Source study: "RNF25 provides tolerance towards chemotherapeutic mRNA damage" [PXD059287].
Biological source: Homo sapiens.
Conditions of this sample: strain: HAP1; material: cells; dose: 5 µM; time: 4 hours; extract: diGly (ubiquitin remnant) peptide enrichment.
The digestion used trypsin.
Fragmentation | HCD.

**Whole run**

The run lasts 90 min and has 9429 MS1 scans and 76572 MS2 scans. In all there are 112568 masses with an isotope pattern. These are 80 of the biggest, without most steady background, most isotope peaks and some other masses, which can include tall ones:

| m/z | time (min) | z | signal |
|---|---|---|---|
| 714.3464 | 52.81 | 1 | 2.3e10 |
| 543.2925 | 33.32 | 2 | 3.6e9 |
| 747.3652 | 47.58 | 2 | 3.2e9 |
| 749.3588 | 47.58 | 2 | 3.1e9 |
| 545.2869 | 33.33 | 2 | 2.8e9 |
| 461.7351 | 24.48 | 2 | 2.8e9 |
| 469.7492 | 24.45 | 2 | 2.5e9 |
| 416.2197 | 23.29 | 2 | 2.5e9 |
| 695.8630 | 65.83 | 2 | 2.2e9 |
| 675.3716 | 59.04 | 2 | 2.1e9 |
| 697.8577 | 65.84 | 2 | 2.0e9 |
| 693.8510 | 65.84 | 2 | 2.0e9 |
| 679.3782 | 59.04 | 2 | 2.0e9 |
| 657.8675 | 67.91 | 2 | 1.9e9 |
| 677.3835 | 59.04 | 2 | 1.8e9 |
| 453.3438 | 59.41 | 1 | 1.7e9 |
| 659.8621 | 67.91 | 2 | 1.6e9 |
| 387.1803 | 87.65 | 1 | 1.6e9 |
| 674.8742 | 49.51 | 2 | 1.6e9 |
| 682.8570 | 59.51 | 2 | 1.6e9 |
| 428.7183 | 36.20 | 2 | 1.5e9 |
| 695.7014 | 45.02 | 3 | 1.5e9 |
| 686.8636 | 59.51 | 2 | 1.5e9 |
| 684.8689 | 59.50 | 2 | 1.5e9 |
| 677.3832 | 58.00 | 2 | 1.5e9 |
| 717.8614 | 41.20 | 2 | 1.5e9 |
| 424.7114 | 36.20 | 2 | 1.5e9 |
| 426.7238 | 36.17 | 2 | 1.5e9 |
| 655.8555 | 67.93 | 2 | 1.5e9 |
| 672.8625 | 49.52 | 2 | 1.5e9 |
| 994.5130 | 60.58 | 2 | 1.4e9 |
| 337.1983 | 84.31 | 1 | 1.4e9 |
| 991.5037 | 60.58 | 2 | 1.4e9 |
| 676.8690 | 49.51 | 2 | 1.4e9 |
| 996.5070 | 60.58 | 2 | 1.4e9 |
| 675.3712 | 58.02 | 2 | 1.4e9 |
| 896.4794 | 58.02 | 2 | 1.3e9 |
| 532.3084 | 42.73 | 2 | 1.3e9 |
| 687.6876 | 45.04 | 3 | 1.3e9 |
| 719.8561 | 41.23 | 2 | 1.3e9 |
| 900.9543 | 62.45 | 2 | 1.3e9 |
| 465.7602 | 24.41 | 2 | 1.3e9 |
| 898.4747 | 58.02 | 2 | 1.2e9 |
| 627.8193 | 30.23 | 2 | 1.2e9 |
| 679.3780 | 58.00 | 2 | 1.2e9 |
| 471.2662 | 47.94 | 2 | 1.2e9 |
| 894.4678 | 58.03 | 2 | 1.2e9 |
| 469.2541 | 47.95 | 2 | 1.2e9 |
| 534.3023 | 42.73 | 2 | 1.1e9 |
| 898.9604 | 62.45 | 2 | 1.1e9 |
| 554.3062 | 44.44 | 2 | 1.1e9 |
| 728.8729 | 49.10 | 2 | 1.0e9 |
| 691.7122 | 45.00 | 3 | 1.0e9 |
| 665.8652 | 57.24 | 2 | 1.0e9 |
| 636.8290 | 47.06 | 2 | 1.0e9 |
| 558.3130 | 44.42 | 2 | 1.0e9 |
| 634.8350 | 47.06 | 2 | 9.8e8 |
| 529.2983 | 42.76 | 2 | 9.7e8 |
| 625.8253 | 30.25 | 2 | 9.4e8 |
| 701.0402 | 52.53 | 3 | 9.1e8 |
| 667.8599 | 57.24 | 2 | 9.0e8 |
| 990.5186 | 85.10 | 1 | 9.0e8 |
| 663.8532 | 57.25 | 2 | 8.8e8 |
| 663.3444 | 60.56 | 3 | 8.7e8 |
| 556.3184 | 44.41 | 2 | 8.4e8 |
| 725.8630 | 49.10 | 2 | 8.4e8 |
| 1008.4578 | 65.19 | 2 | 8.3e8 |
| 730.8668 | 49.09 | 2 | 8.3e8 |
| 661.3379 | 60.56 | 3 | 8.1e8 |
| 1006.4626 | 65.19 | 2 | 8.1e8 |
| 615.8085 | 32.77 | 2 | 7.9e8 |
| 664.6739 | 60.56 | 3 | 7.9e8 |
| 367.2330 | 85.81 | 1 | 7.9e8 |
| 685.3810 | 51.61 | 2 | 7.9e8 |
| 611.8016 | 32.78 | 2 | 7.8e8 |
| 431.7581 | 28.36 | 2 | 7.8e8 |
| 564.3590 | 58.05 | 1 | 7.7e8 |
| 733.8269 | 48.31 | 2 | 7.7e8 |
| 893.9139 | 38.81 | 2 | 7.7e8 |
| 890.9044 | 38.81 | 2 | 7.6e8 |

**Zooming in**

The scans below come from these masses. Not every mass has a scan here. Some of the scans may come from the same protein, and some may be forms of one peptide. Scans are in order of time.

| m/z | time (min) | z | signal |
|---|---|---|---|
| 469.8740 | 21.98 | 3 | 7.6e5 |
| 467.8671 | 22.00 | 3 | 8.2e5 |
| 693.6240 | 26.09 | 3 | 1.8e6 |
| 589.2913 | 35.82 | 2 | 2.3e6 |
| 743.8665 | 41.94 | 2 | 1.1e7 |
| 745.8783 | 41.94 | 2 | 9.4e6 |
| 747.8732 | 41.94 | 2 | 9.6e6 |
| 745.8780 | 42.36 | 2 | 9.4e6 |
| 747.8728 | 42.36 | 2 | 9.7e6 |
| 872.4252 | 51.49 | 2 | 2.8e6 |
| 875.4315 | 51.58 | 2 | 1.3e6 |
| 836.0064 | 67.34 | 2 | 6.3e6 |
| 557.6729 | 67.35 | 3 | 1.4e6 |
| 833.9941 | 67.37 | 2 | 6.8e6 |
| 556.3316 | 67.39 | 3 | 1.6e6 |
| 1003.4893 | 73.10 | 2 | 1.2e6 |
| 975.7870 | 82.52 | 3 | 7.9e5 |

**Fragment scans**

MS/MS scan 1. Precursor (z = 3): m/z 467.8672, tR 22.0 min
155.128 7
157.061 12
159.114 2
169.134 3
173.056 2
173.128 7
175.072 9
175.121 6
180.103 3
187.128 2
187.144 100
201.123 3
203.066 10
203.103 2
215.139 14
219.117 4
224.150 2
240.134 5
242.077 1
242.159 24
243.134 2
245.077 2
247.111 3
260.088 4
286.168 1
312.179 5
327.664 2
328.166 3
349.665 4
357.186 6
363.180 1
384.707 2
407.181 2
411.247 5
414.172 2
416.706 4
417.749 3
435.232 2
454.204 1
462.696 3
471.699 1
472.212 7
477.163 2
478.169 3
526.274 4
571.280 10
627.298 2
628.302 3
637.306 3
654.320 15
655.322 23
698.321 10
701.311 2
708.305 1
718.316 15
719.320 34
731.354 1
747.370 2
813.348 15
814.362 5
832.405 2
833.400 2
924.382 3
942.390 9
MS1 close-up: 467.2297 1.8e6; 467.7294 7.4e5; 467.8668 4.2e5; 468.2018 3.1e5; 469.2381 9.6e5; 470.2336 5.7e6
Proposed peptides:
  SDGSLEDGDDVHR: confident
Annotated peaks: 175.072 a2 | 175.121 y1 | 203.066 b2 | 242.077 b3-18 | 260.088 b3 | 312.179 y2 | 349.665 y6(2+) | 407.181 y7(2+) | 411.247 y3 | 462.696 y8-18(2+) | 471.699 y8(2+) | 526.274 y4 | 698.321 y6 | 813.348 y7 | 924.382 y8-18 | 942.390 y8

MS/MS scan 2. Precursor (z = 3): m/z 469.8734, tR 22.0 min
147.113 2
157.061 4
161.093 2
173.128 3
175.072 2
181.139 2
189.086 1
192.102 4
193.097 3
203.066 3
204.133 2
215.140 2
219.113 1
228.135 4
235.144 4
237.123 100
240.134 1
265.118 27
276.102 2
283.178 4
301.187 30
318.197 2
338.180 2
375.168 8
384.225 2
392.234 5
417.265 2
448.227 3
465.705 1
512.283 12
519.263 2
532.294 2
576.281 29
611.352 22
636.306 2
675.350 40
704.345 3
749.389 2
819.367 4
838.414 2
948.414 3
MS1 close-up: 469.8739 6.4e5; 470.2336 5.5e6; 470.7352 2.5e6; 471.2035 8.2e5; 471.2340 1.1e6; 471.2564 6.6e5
Against scan 1, the neutral mass is about 6.02 Da heavier. The peaks in common include scan 1's b2. Moved by the same mass: scan 1's y1 to 181.139, y2 to 318.197, y3 to 417.265, y4 to 532.294, y6 to 704.345.
Proposed peptides:
  SDGSLEDGDDVHR[Label:13C(6)]: probable
Annotated peaks: 175.072 a2 | 181.139 y1 | 203.066 b2 | 318.197 y2 | 417.265 y3 | 465.705 y8-18(2+) | 532.294 y4 | 704.345 y6 | 819.367 y7 | 948.414 y8

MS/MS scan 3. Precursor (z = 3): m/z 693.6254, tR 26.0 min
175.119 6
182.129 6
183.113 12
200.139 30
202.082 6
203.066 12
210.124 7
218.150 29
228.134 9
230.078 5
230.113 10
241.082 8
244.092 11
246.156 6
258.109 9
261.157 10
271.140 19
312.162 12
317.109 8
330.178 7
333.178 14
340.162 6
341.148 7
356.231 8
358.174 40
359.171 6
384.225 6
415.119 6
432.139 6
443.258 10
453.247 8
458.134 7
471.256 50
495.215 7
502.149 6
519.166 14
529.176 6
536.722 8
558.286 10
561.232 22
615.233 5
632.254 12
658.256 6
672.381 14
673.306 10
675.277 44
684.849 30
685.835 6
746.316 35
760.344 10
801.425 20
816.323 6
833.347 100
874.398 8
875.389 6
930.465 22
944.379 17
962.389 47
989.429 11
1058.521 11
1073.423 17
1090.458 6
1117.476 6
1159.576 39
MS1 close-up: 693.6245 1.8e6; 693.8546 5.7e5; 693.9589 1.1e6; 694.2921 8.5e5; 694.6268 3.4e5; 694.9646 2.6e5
Proposed peptides:
  DK[+114.0429]ISDSNDQESANC[+125.0477]DAK: probable
Annotated peaks: 200.139 y2-18 | 202.082 internal SN | 203.066 internal SD | 218.150 y2 | 230.078 internal ND | 230.113 internal QE-28 | 244.092 internal DQ | 258.109 internal QE | 317.109 internal DSN | 330.178 a2 | 333.178 y3 | 340.162 b2-18 | 341.148 b2-17 | 356.231 internal K[+114.0429]I | 358.174 b2 | 432.139 internal DSND | 443.258 a3 | 453.247 b3-18 | 458.134 internal NC[+125.0477]D | 471.256 b3 | 495.215 b8(2+) | 529.176 internal ANC[+125.0477]D | 536.722 y9-18(2+) | 558.286 b4 | 561.232 y4 | 658.256 y5-17 | 673.306 b5 | 675.277 y5 | 746.316 y6 | 760.344 b6 | 816.323 y7-17 | 833.347 y7 | 874.398 b7 | 944.379 y8-18 | 962.389 y8 | 989.429 b8 | 1073.423 y9-17 | 1090.458 y9 | 1117.476 b9

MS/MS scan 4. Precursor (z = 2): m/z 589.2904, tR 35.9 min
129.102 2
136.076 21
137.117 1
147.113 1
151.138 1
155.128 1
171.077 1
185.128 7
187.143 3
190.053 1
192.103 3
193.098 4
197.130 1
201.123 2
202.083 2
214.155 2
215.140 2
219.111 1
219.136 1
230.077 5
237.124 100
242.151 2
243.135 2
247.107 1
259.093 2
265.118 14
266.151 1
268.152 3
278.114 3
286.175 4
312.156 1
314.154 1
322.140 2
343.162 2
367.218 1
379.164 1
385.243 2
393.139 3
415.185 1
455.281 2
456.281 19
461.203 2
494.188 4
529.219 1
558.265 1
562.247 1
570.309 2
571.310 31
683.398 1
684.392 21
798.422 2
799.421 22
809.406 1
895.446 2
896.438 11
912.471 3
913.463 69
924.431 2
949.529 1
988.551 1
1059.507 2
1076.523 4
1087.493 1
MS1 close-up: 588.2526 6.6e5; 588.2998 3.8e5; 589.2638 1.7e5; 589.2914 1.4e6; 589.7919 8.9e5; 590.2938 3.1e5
Proposed peptides:
  TYNDIDAVTR[Label:13C(6)15N(4)]: confident
Annotated peaks: 136.076 imm(Y) | 185.128 y1 | 201.123 internal VT | 202.083 internal ND-28 | 230.077 internal ND | 237.124 a2 | 247.107 b2-18 | 265.118 b2 | 278.114 internal YN | 286.175 y2 | 343.162 internal NDI | 379.164 b3 | 385.243 y3 | 393.139 internal YND | 415.185 internal DIDA | 456.281 y4 | 494.188 b4 | 571.310 y5 | 684.392 y6 | 799.421 y7 | 895.446 y8-18 | 896.438 y8-17 | 913.463 y8 | 1059.507 y9-17 | 1076.523 y9

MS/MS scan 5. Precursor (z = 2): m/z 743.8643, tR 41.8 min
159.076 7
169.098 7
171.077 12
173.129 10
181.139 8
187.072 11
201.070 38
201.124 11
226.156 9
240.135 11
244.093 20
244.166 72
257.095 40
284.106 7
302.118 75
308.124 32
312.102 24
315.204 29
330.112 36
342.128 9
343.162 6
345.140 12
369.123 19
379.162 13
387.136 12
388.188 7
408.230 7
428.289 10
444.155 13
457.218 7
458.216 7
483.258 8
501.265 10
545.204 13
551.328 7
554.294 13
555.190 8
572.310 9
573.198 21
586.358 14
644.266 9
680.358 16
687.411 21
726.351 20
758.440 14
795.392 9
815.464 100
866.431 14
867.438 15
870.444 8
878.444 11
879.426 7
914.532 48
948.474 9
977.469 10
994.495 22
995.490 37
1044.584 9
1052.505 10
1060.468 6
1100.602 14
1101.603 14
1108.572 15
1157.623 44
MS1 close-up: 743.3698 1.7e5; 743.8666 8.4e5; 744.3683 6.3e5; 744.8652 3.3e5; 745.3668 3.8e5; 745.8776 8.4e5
Proposed peptides:
  C[+125.0477]TGGEVGATSALAPK: probable
Annotated peaks: 159.076 internal TG | 169.098 internal AP | 187.072 internal GE | 201.070 a1 | 226.156 y2-18 | 244.093 internal GGE | 244.166 y2 | 302.118 a2 | 312.102 b2-18 | 315.204 y3 | 330.112 b2 | 343.162 internal GGEV | 345.140 internal TGGE | 369.123 b3-18 | 387.136 b3 | 408.230 y9(2+) | 428.289 y4 | 444.155 b4 | 545.204 a5 | 555.190 b5-18 | 573.198 b5 | 586.358 y6 | 687.411 y7 | 758.440 y8 | 815.464 y9 | 914.532 y10 | 1100.602 y12 | 1101.603 y12 isotope | 1157.623 y13

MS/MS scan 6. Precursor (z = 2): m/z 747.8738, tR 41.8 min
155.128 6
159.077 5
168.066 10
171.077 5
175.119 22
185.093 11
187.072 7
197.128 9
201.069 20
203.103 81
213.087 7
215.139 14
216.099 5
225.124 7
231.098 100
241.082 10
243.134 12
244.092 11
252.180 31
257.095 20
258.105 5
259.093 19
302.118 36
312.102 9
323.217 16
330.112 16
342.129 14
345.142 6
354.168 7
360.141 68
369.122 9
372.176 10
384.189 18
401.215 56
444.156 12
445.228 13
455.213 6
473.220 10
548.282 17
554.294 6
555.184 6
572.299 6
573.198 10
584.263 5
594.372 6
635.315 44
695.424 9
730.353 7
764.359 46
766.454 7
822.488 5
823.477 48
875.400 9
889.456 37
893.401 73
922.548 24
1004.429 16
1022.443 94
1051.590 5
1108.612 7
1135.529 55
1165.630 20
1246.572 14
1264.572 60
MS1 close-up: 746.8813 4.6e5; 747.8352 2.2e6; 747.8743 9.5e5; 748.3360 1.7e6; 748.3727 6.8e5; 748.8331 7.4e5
Relative to scan 5, the neutral mass is about 8.02 Da heavier. The peaks in common include that scan's b2, b4 and b5. Shifted by that mass: scan 5's y2 to 252.180, y3 to 323.217, y6 to 594.372, y7 to 695.424, y8 to 766.454.
Proposed peptides:
  C[+125.0477]TGGEVGATSALAPK[+8.0142]: probable
Annotated peaks: 155.128 y1 | 201.069 a1 | 216.099 internal TGG | 244.092 internal GGE | 252.180 y2 | 302.118 a2 | 312.102 b2-18 | 323.217 y3 | 330.112 b2 | 345.142 internal TGGE | 369.122 b3-18 | 444.156 b4 | 555.184 b5-18 | 573.198 b5 | 594.372 y6 | 695.424 y7 | 766.454 y8 | 823.477 y9 | 922.548 y10 | 1051.590 y11 | 1108.612 y12 | 1165.630 y13

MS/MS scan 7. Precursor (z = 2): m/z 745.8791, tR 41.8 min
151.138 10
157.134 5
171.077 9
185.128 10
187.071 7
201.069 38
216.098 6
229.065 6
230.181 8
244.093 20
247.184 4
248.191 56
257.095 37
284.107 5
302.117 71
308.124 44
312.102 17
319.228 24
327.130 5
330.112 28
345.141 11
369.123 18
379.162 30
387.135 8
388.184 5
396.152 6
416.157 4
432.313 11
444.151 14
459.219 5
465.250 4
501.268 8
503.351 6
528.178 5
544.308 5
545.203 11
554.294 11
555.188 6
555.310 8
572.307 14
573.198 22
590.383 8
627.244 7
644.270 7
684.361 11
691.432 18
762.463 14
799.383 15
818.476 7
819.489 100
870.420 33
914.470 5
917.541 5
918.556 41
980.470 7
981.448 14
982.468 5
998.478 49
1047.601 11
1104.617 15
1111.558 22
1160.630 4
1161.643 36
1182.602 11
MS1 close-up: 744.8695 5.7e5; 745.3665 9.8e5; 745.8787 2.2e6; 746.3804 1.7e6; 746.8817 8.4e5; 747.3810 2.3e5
Relative to scan 5, this peptide measures about 4.03 Da heavier. The peaks in common include that scan's b2, b3, b4 and b5. Moved by the same mass: that scan's y2 to 248.191, y3 to 319.228, y4 to 432.313, y6 to 590.383, y7 to 691.432.
Proposed peptides:
  C[+125.0477]TGGEVGATSALAPK[+4.0251]: probable
Annotated peaks: 151.138 y1 | 157.134 internal AL-28 | 185.128 internal AL | 187.071 internal GE | 201.069 a1 | 216.098 internal TGG | 230.181 y2-18 | 244.093 internal GGE | 248.191 y2 | 302.117 a2 | 312.102 b2-18 | 319.228 y3 | 330.112 b2 | 345.141 internal TGGE | 369.123 b3-18 | 387.135 b3 | 416.157 a4 | 432.313 y4 | 444.151 b4 | 503.351 y5 | 545.203 a5 | 555.188 b5-18 | 573.198 b5 | 590.383 y6 | 691.432 y7 | 762.463 y8 | 819.489 y9 | 918.556 y10 | 1047.601 y11 | 1104.617 y12 | 1161.643 y13

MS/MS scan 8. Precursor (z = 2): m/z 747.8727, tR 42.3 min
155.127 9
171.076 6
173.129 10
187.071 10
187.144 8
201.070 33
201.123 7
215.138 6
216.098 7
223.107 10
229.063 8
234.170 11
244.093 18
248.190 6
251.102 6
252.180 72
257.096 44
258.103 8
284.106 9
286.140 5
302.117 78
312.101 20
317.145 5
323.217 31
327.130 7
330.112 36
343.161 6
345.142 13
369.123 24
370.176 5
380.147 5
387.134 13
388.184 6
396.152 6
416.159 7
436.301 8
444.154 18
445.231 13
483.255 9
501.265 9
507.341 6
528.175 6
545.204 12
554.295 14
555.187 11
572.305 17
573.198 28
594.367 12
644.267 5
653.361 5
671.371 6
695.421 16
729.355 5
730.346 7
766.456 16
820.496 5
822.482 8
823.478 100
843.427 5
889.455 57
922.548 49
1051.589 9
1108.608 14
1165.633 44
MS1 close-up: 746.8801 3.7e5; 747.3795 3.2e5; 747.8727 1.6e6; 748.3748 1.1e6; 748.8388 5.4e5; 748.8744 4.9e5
Same precursor as scan 6 and at about the same time. Recurring here: scan 6's y6, y7, y8, y9, y10, y11, y12 and y13.
Proposed peptides:
  C[+125.0477]TGGEVGATSALAPK[+8.0142]: probable
Annotated peaks: 155.127 y1 | 187.071 internal GE | 201.070 a1 | 216.098 internal TGG | 234.170 y2-18 | 244.093 internal GGE | 252.180 y2 | 286.140 internal GEV | 302.117 a2 | 312.101 b2-18 | 317.145 internal GATS | 323.217 y3 | 330.112 b2 | 343.161 internal GGEV | 345.142 internal TGGE | 369.123 b3-18 | 387.134 b3 | 416.159 a4 | 436.301 y4 | 444.154 b4 | 507.341 y5 | 545.204 a5 | 555.187 b5-18 | 573.198 b5 | 594.367 y6 | 695.421 y7 | 766.456 y8 | 823.478 y9 | 922.548 y10 | 1051.589 y11 | 1108.608 y12 | 1165.633 y13

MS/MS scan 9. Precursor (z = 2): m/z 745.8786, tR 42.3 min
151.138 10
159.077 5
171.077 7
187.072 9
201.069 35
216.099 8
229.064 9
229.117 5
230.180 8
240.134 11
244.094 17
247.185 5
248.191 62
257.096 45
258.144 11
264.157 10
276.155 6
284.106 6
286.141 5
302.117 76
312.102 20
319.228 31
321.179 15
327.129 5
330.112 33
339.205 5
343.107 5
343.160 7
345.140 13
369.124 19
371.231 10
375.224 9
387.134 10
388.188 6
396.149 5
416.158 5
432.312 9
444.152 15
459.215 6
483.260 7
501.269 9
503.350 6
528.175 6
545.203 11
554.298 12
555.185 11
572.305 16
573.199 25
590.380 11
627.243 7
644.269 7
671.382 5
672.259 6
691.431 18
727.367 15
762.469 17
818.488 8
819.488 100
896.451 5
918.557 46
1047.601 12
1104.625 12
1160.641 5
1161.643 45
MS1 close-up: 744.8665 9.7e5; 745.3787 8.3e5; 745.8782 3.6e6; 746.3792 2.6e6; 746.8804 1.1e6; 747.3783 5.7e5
The same precursor as scan 7 and at about the same time. Shared peaks include that scan's y6, y7, y8, y9, y10, y11, y12 and y13.
Proposed peptides:
  C[+125.0477]TGGEVGATSALAPK[+4.0251]: probable
Annotated peaks: 151.138 y1 | 159.077 internal TG | 187.072 internal GE | 201.069 a1 | 216.099 internal TGG | 229.117 internal EV | 230.180 y2-18 | 244.094 internal GGE | 248.191 y2 | 286.141 internal GEV | 302.117 a2 | 312.102 b2-18 | 319.228 y3 | 330.112 b2 | 343.160 internal GGEV | 345.140 internal TGGE | 369.124 b3-18 | 387.134 b3 | 416.158 a4 | 432.312 y4 | 444.152 b4 | 503.350 y5 | 545.203 a5 | 555.185 b5-18 | 573.199 b5 | 590.380 y6 | 691.431 y7 | 762.469 y8 | 819.488 y9 | 918.557 y10 | 1047.601 y11 | 1104.625 y12 | 1161.643 y13

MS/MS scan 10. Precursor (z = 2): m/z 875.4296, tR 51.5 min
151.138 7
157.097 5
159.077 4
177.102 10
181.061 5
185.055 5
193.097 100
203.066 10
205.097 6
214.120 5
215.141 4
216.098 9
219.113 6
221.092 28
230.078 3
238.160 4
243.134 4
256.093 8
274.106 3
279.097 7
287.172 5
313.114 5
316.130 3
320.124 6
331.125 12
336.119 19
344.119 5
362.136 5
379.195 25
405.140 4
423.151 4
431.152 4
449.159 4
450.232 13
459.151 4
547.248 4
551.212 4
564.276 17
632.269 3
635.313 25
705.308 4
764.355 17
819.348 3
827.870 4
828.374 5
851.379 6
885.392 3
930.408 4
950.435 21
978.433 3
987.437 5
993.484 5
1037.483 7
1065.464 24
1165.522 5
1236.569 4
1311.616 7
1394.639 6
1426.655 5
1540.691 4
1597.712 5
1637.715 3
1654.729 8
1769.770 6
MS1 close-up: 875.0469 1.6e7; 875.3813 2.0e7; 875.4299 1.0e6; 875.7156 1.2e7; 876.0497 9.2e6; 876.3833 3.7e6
Proposed peptides:
  EILGTAQSVGC[+125.0477]NVDGR[+6.0201]: probable
Annotated peaks: 215.141 a2 | 238.160 y2 | 243.134 b2 | 851.379 y7 | 950.435 y8 | 1037.483 y9 | 1165.522 y10 | 1236.569 y11 | 1394.639 y13

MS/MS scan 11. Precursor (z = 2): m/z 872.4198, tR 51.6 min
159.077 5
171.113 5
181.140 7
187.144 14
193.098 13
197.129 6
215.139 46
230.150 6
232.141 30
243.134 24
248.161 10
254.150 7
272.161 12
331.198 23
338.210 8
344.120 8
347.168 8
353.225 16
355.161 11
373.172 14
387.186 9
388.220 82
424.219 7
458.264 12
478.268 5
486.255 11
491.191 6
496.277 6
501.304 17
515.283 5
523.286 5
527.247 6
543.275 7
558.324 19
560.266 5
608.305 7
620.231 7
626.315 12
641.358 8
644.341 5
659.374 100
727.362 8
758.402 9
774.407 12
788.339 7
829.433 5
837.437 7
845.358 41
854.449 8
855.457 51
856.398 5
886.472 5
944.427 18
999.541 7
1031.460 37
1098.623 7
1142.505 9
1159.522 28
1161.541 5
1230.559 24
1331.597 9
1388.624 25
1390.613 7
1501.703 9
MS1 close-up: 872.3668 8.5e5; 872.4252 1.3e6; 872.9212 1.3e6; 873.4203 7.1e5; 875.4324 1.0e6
Against scan 10, the neutral mass is about 6.02 Da lighter. Shared peaks include that scan's b2. Shifted by that mass: scan 10's y2 to 232.141, y7 to 845.358, y8 to 944.427, y9 to 1031.460, y10 to 1159.522.
Proposed peptides:
  EILGTAQSVGC[+125.0477]NVDGR: probable
Annotated peaks: 215.139 a2 | 232.141 y2 | 243.134 b2 | 254.150 internal LGT-18 | 272.161 internal LGT | 338.210 b3-18 | 347.168 y3 | 496.277 b5-18 | 788.339 y6 | 845.358 y7 | 944.427 y8 | 1031.460 y9 | 1159.522 y10 | 1230.559 y11 | 1331.597 y12 | 1388.624 y13 | 1501.703 y14

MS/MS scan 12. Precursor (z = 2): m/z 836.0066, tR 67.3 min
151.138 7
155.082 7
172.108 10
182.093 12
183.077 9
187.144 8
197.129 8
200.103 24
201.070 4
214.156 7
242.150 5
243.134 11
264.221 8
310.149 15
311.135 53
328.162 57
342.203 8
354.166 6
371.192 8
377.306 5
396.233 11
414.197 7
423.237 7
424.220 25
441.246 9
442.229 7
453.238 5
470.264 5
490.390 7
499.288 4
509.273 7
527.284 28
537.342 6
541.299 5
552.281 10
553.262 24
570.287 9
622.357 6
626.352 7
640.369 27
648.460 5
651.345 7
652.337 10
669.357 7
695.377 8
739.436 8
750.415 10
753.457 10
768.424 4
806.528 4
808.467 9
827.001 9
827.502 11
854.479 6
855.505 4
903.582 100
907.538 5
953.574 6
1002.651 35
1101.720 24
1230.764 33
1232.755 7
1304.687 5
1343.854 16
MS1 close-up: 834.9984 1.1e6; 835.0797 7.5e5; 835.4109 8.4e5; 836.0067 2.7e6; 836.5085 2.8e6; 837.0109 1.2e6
Proposed peptides:
  QAQIEVVPSASALIIK[Label:2H(4)]: confident
Annotated peaks: 151.138 y1 | 172.108 a2 | 182.093 b2-18 | 183.077 b2-17 | 197.129 internal VP | 200.103 b2 | 214.156 internal QI-28 | 242.150 internal QI | 243.134 internal IE | 264.221 y2 | 310.149 b3-18 | 311.135 b3-17 | 328.162 b3 | 342.203 internal IEV | 371.192 internal QIE | 377.306 y3 | 414.197 internal PSASA | 423.237 b4-18 | 424.220 b4-17 | 441.246 b4 | 442.229 internal AQIE | 470.264 internal QIEV | 490.390 y4 | 527.284 internal PSASAL | 552.281 b5-18 | 553.262 b5-17 | 570.287 b5 | 648.460 y6 | 651.345 b6-18 | 652.337 b6-17 | 669.357 b6 | 750.415 b7-18 | 768.424 b7 | 806.528 y8 | 827.001 prec-18(2+) | 827.502 prec-18(2+) isotope | 903.582 y9 | 1002.651 y10 | 1101.720 y11 | 1230.764 y12 | 1343.854 y13

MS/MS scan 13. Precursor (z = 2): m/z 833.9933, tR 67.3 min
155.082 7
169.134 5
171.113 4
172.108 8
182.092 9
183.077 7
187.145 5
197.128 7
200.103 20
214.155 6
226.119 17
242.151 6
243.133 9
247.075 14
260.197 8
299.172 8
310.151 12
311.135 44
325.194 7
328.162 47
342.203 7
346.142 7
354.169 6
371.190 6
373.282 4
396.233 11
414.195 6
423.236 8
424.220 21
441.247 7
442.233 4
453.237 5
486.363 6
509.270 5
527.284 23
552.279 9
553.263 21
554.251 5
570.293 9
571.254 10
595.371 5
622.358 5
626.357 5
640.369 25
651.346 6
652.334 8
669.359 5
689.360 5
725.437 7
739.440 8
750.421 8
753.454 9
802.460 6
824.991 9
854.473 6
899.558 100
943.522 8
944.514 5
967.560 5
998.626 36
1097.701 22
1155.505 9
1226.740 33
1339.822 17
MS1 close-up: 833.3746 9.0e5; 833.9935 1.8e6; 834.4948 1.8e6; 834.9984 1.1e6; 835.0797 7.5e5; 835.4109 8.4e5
Relative to scan 12, the neutral mass is about 4.03 Da lighter. The peaks in common include that scan's b2, b3, b4, b5 and b6. Shifted by that mass: scan 12's y2 to 260.197, y3 to 373.282, y4 to 486.363, y9 to 899.558, y10 to 998.626.
Proposed peptides:
  QAQIEVVPSASALIIK: confident
Annotated peaks: 169.134 internal VP-28 | 172.108 a2 | 182.092 b2-18 | 183.077 b2-17 | 197.128 internal VP | 200.103 b2 | 214.155 internal QI-28 | 242.151 internal QI | 243.133 internal IE | 260.197 y2 | 310.151 b3-18 | 311.135 b3-17 | 328.162 b3 | 342.203 internal IEV | 371.190 internal QIE | 373.282 y3 | 423.236 b4-18 | 424.220 b4-17 | 441.247 b4 | 442.233 internal AQIE | 486.363 y4 | 527.284 internal PSASAL | 552.279 b5-18 | 553.263 b5-17 | 570.293 b5 | 651.346 b6-18 | 652.334 b6-17 | 669.359 b6 | 725.437 y14-18(2+) | 750.421 b7-18 | 824.991 prec-18(2+) | 899.558 y9 | 998.626 y10 | 1097.701 y11 | 1226.740 y12 | 1339.822 y13

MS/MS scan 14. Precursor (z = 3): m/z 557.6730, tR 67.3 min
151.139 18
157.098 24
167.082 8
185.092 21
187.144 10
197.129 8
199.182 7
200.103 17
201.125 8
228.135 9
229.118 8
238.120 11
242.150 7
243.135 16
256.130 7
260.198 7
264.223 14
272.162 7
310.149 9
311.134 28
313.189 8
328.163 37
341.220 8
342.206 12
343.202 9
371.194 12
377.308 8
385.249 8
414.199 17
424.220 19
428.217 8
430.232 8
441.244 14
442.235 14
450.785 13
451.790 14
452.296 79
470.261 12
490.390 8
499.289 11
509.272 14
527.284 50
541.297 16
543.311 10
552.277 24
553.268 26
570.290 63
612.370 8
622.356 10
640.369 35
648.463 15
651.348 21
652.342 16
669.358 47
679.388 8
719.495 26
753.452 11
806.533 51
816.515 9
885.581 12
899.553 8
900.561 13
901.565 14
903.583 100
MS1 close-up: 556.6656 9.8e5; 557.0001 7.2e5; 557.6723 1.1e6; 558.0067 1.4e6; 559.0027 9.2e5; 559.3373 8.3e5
Same neutral mass as scan 12, at another charge and at about the same time. Shared peaks include scan 12's b6, y1, y2, y3, y4, y6, y8 and y9.
Proposed peptides:
  QAQIEVVPSASALIIK[Label:2H(4)]: confident
Annotated peaks: 151.139 y1 | 157.098 internal PS-28 | 167.082 internal PS-18 | 185.092 internal PS | 197.129 internal VP | 200.103 b2 | 201.125 internal EV-28 | 229.118 internal EV | 238.120 internal PSA-18 | 242.150 internal QI | 243.135 internal IE | 256.130 internal PSA | 264.223 y2 | 272.162 internal SAL | 310.149 b3-18 | 311.134 b3-17 | 313.189 internal AQI | 328.163 b3 | 342.206 internal IEV | 371.194 internal QIE | 377.308 y3 | 385.249 internal SALI | 414.199 internal PSASA | 424.220 b4-17 | 441.244 b4 | 452.296 y9(2+) | 470.261 internal QIEV | 490.390 y4 | 527.284 internal PSASAL | 552.277 b5-18 | 553.268 b5-17 | 570.290 b5 | 648.463 y6 | 651.348 b6-18 | 669.358 b6 | 719.495 y7 | 806.533 y8 | 885.581 y9-18 | 903.583 y9

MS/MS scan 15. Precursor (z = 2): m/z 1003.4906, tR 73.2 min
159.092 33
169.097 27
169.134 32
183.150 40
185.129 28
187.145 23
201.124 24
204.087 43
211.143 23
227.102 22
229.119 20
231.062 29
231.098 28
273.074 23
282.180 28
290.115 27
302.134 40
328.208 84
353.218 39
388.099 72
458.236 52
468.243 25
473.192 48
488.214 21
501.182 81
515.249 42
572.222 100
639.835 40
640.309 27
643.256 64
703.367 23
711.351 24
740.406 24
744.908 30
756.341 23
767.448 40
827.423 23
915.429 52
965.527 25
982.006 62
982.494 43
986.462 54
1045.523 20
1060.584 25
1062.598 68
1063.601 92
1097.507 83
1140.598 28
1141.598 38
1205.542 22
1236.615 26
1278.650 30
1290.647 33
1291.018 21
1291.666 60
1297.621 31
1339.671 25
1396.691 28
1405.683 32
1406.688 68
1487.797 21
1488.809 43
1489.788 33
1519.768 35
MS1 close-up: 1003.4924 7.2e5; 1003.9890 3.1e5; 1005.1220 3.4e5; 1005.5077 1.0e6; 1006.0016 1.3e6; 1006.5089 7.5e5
Proposed peptides:
  TEAWLDC[+125.0477]PPTPVLPEGR: probable
Annotated peaks: 159.092 imm(W) | 231.098 b2 | 302.134 b3 | 458.236 y4 | 488.214 b4 | 767.448 y7 | 965.527 y9 | 1062.598 y10 | 1290.647 y11 | 1405.683 y12

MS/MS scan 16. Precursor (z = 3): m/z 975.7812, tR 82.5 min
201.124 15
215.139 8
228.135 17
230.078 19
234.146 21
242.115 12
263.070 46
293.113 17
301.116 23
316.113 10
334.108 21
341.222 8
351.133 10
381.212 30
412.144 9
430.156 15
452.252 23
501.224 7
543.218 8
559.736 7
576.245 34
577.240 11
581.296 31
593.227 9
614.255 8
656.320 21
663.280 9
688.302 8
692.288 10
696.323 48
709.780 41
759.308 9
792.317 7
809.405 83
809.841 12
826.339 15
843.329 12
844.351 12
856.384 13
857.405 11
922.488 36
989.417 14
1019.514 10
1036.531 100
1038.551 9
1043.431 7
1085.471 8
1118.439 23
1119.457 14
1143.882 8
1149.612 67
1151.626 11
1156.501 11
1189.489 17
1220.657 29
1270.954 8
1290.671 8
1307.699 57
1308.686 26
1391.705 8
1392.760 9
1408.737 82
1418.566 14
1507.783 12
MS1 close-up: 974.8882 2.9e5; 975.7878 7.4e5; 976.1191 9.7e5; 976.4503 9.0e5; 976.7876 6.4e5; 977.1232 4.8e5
Proposed peptides:
  DM[Oxidation]AK[GG]SYYEANDVTSAINIIDEAFSK: probable
Annotated peaks: 201.124 internal VT | 228.135 internal IN | 230.078 internal ND | 234.146 y2 | 263.070 b2 | 293.113 internal YE | 301.116 internal AND | 316.113 internal DEA | 334.108 b3 | 341.222 internal INI | 381.212 y3 | 430.156 internal EAND | 452.252 y4 | 559.736 b8(2+) | 576.245 b4 | 581.296 y5 | 663.280 b5 | 696.323 y6 | 709.780 b11(2+) | 759.308 b12(2+) | 809.405 y7 | 809.841 b13(2+) | 826.339 b6 | 844.351 b14-18(2+) | 922.488 y8 | 989.417 b7 | 1019.514 y9-17 | 1036.531 y9 | 1118.439 b8 | 1149.612 y10 | 1189.489 b9 | 1220.657 y11 | 1290.671 y12-17 | 1307.699 y12 | 1391.705 y13-17 | 1408.737 y13 | 1418.566 b11 | 1507.783 y14

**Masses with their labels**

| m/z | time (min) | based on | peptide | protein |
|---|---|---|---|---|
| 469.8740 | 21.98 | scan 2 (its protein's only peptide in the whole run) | SDGSLEDGDDVHR[Label:13C(6)] | SERINC1 (rests on one peptide) |
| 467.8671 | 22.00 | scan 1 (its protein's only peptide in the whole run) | SDGSLEDGDDVHR | SERINC1 (rests on one peptide) |
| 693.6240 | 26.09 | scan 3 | DK[+114.0429]ISDSNDQESANC[+125.0477]DAK | GTF3C3 |
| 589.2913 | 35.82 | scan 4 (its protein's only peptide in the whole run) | TYNDIDAVTR[Label:13C(6)15N(4)] | TRAK1 (rests on one peptide) |
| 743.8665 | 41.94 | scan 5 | C[+125.0477]TGGEVGATSALAPK | RPL12 |
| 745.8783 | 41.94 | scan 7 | C[+125.0477]TGGEVGATSALAPK[+4.0251] | RPL12 |
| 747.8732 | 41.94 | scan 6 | C[+125.0477]TGGEVGATSALAPK[+8.0142] | RPL12 |
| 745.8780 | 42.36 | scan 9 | C[+125.0477]TGGEVGATSALAPK[+4.0251] | RPL12 |
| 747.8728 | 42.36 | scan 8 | C[+125.0477]TGGEVGATSALAPK[+8.0142] | RPL12 |
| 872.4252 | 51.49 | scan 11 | EILGTAQSVGC[+125.0477]NVDGR | RPL12 |
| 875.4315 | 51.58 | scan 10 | EILGTAQSVGC[+125.0477]NVDGR[+6.0201] | RPL12 |
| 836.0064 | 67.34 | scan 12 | QAQIEVVPSASALIIK[Label:2H(4)] | RPL12 |
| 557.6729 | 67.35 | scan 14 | QAQIEVVPSASALIIK[Label:2H(4)] | RPL12 |
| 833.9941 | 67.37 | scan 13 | QAQIEVVPSASALIIK | RPL12 |
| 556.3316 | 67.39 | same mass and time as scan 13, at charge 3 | QAQIEVVPSASALIIK | RPL12 |
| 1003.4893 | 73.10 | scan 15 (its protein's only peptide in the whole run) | TEAWLDC[+125.0477]PPTPVLPEGR | KLHDC3 (rests on one peptide) |
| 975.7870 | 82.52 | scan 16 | DM[Oxidation]AK[GG]SYYEANDVTSAINIIDEAFSK | GTF3C3 |

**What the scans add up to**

- Scans 3 and 16: 2 peptides of General transcription factor 3C polypeptide 3 (GTF3C3, Q9Y5Q9). These scans cover residues 295-319 and 594-610 of its 886 residues.
- Scans 5, 6, 7, 8, 9, 10, 11, 12, 13 and 14: 3 peptides of Large ribosomal subunit protein uL11 (RPL12, P30050). These scans cover residues 17-31, 68-83 and 131-146 of its 165 residues.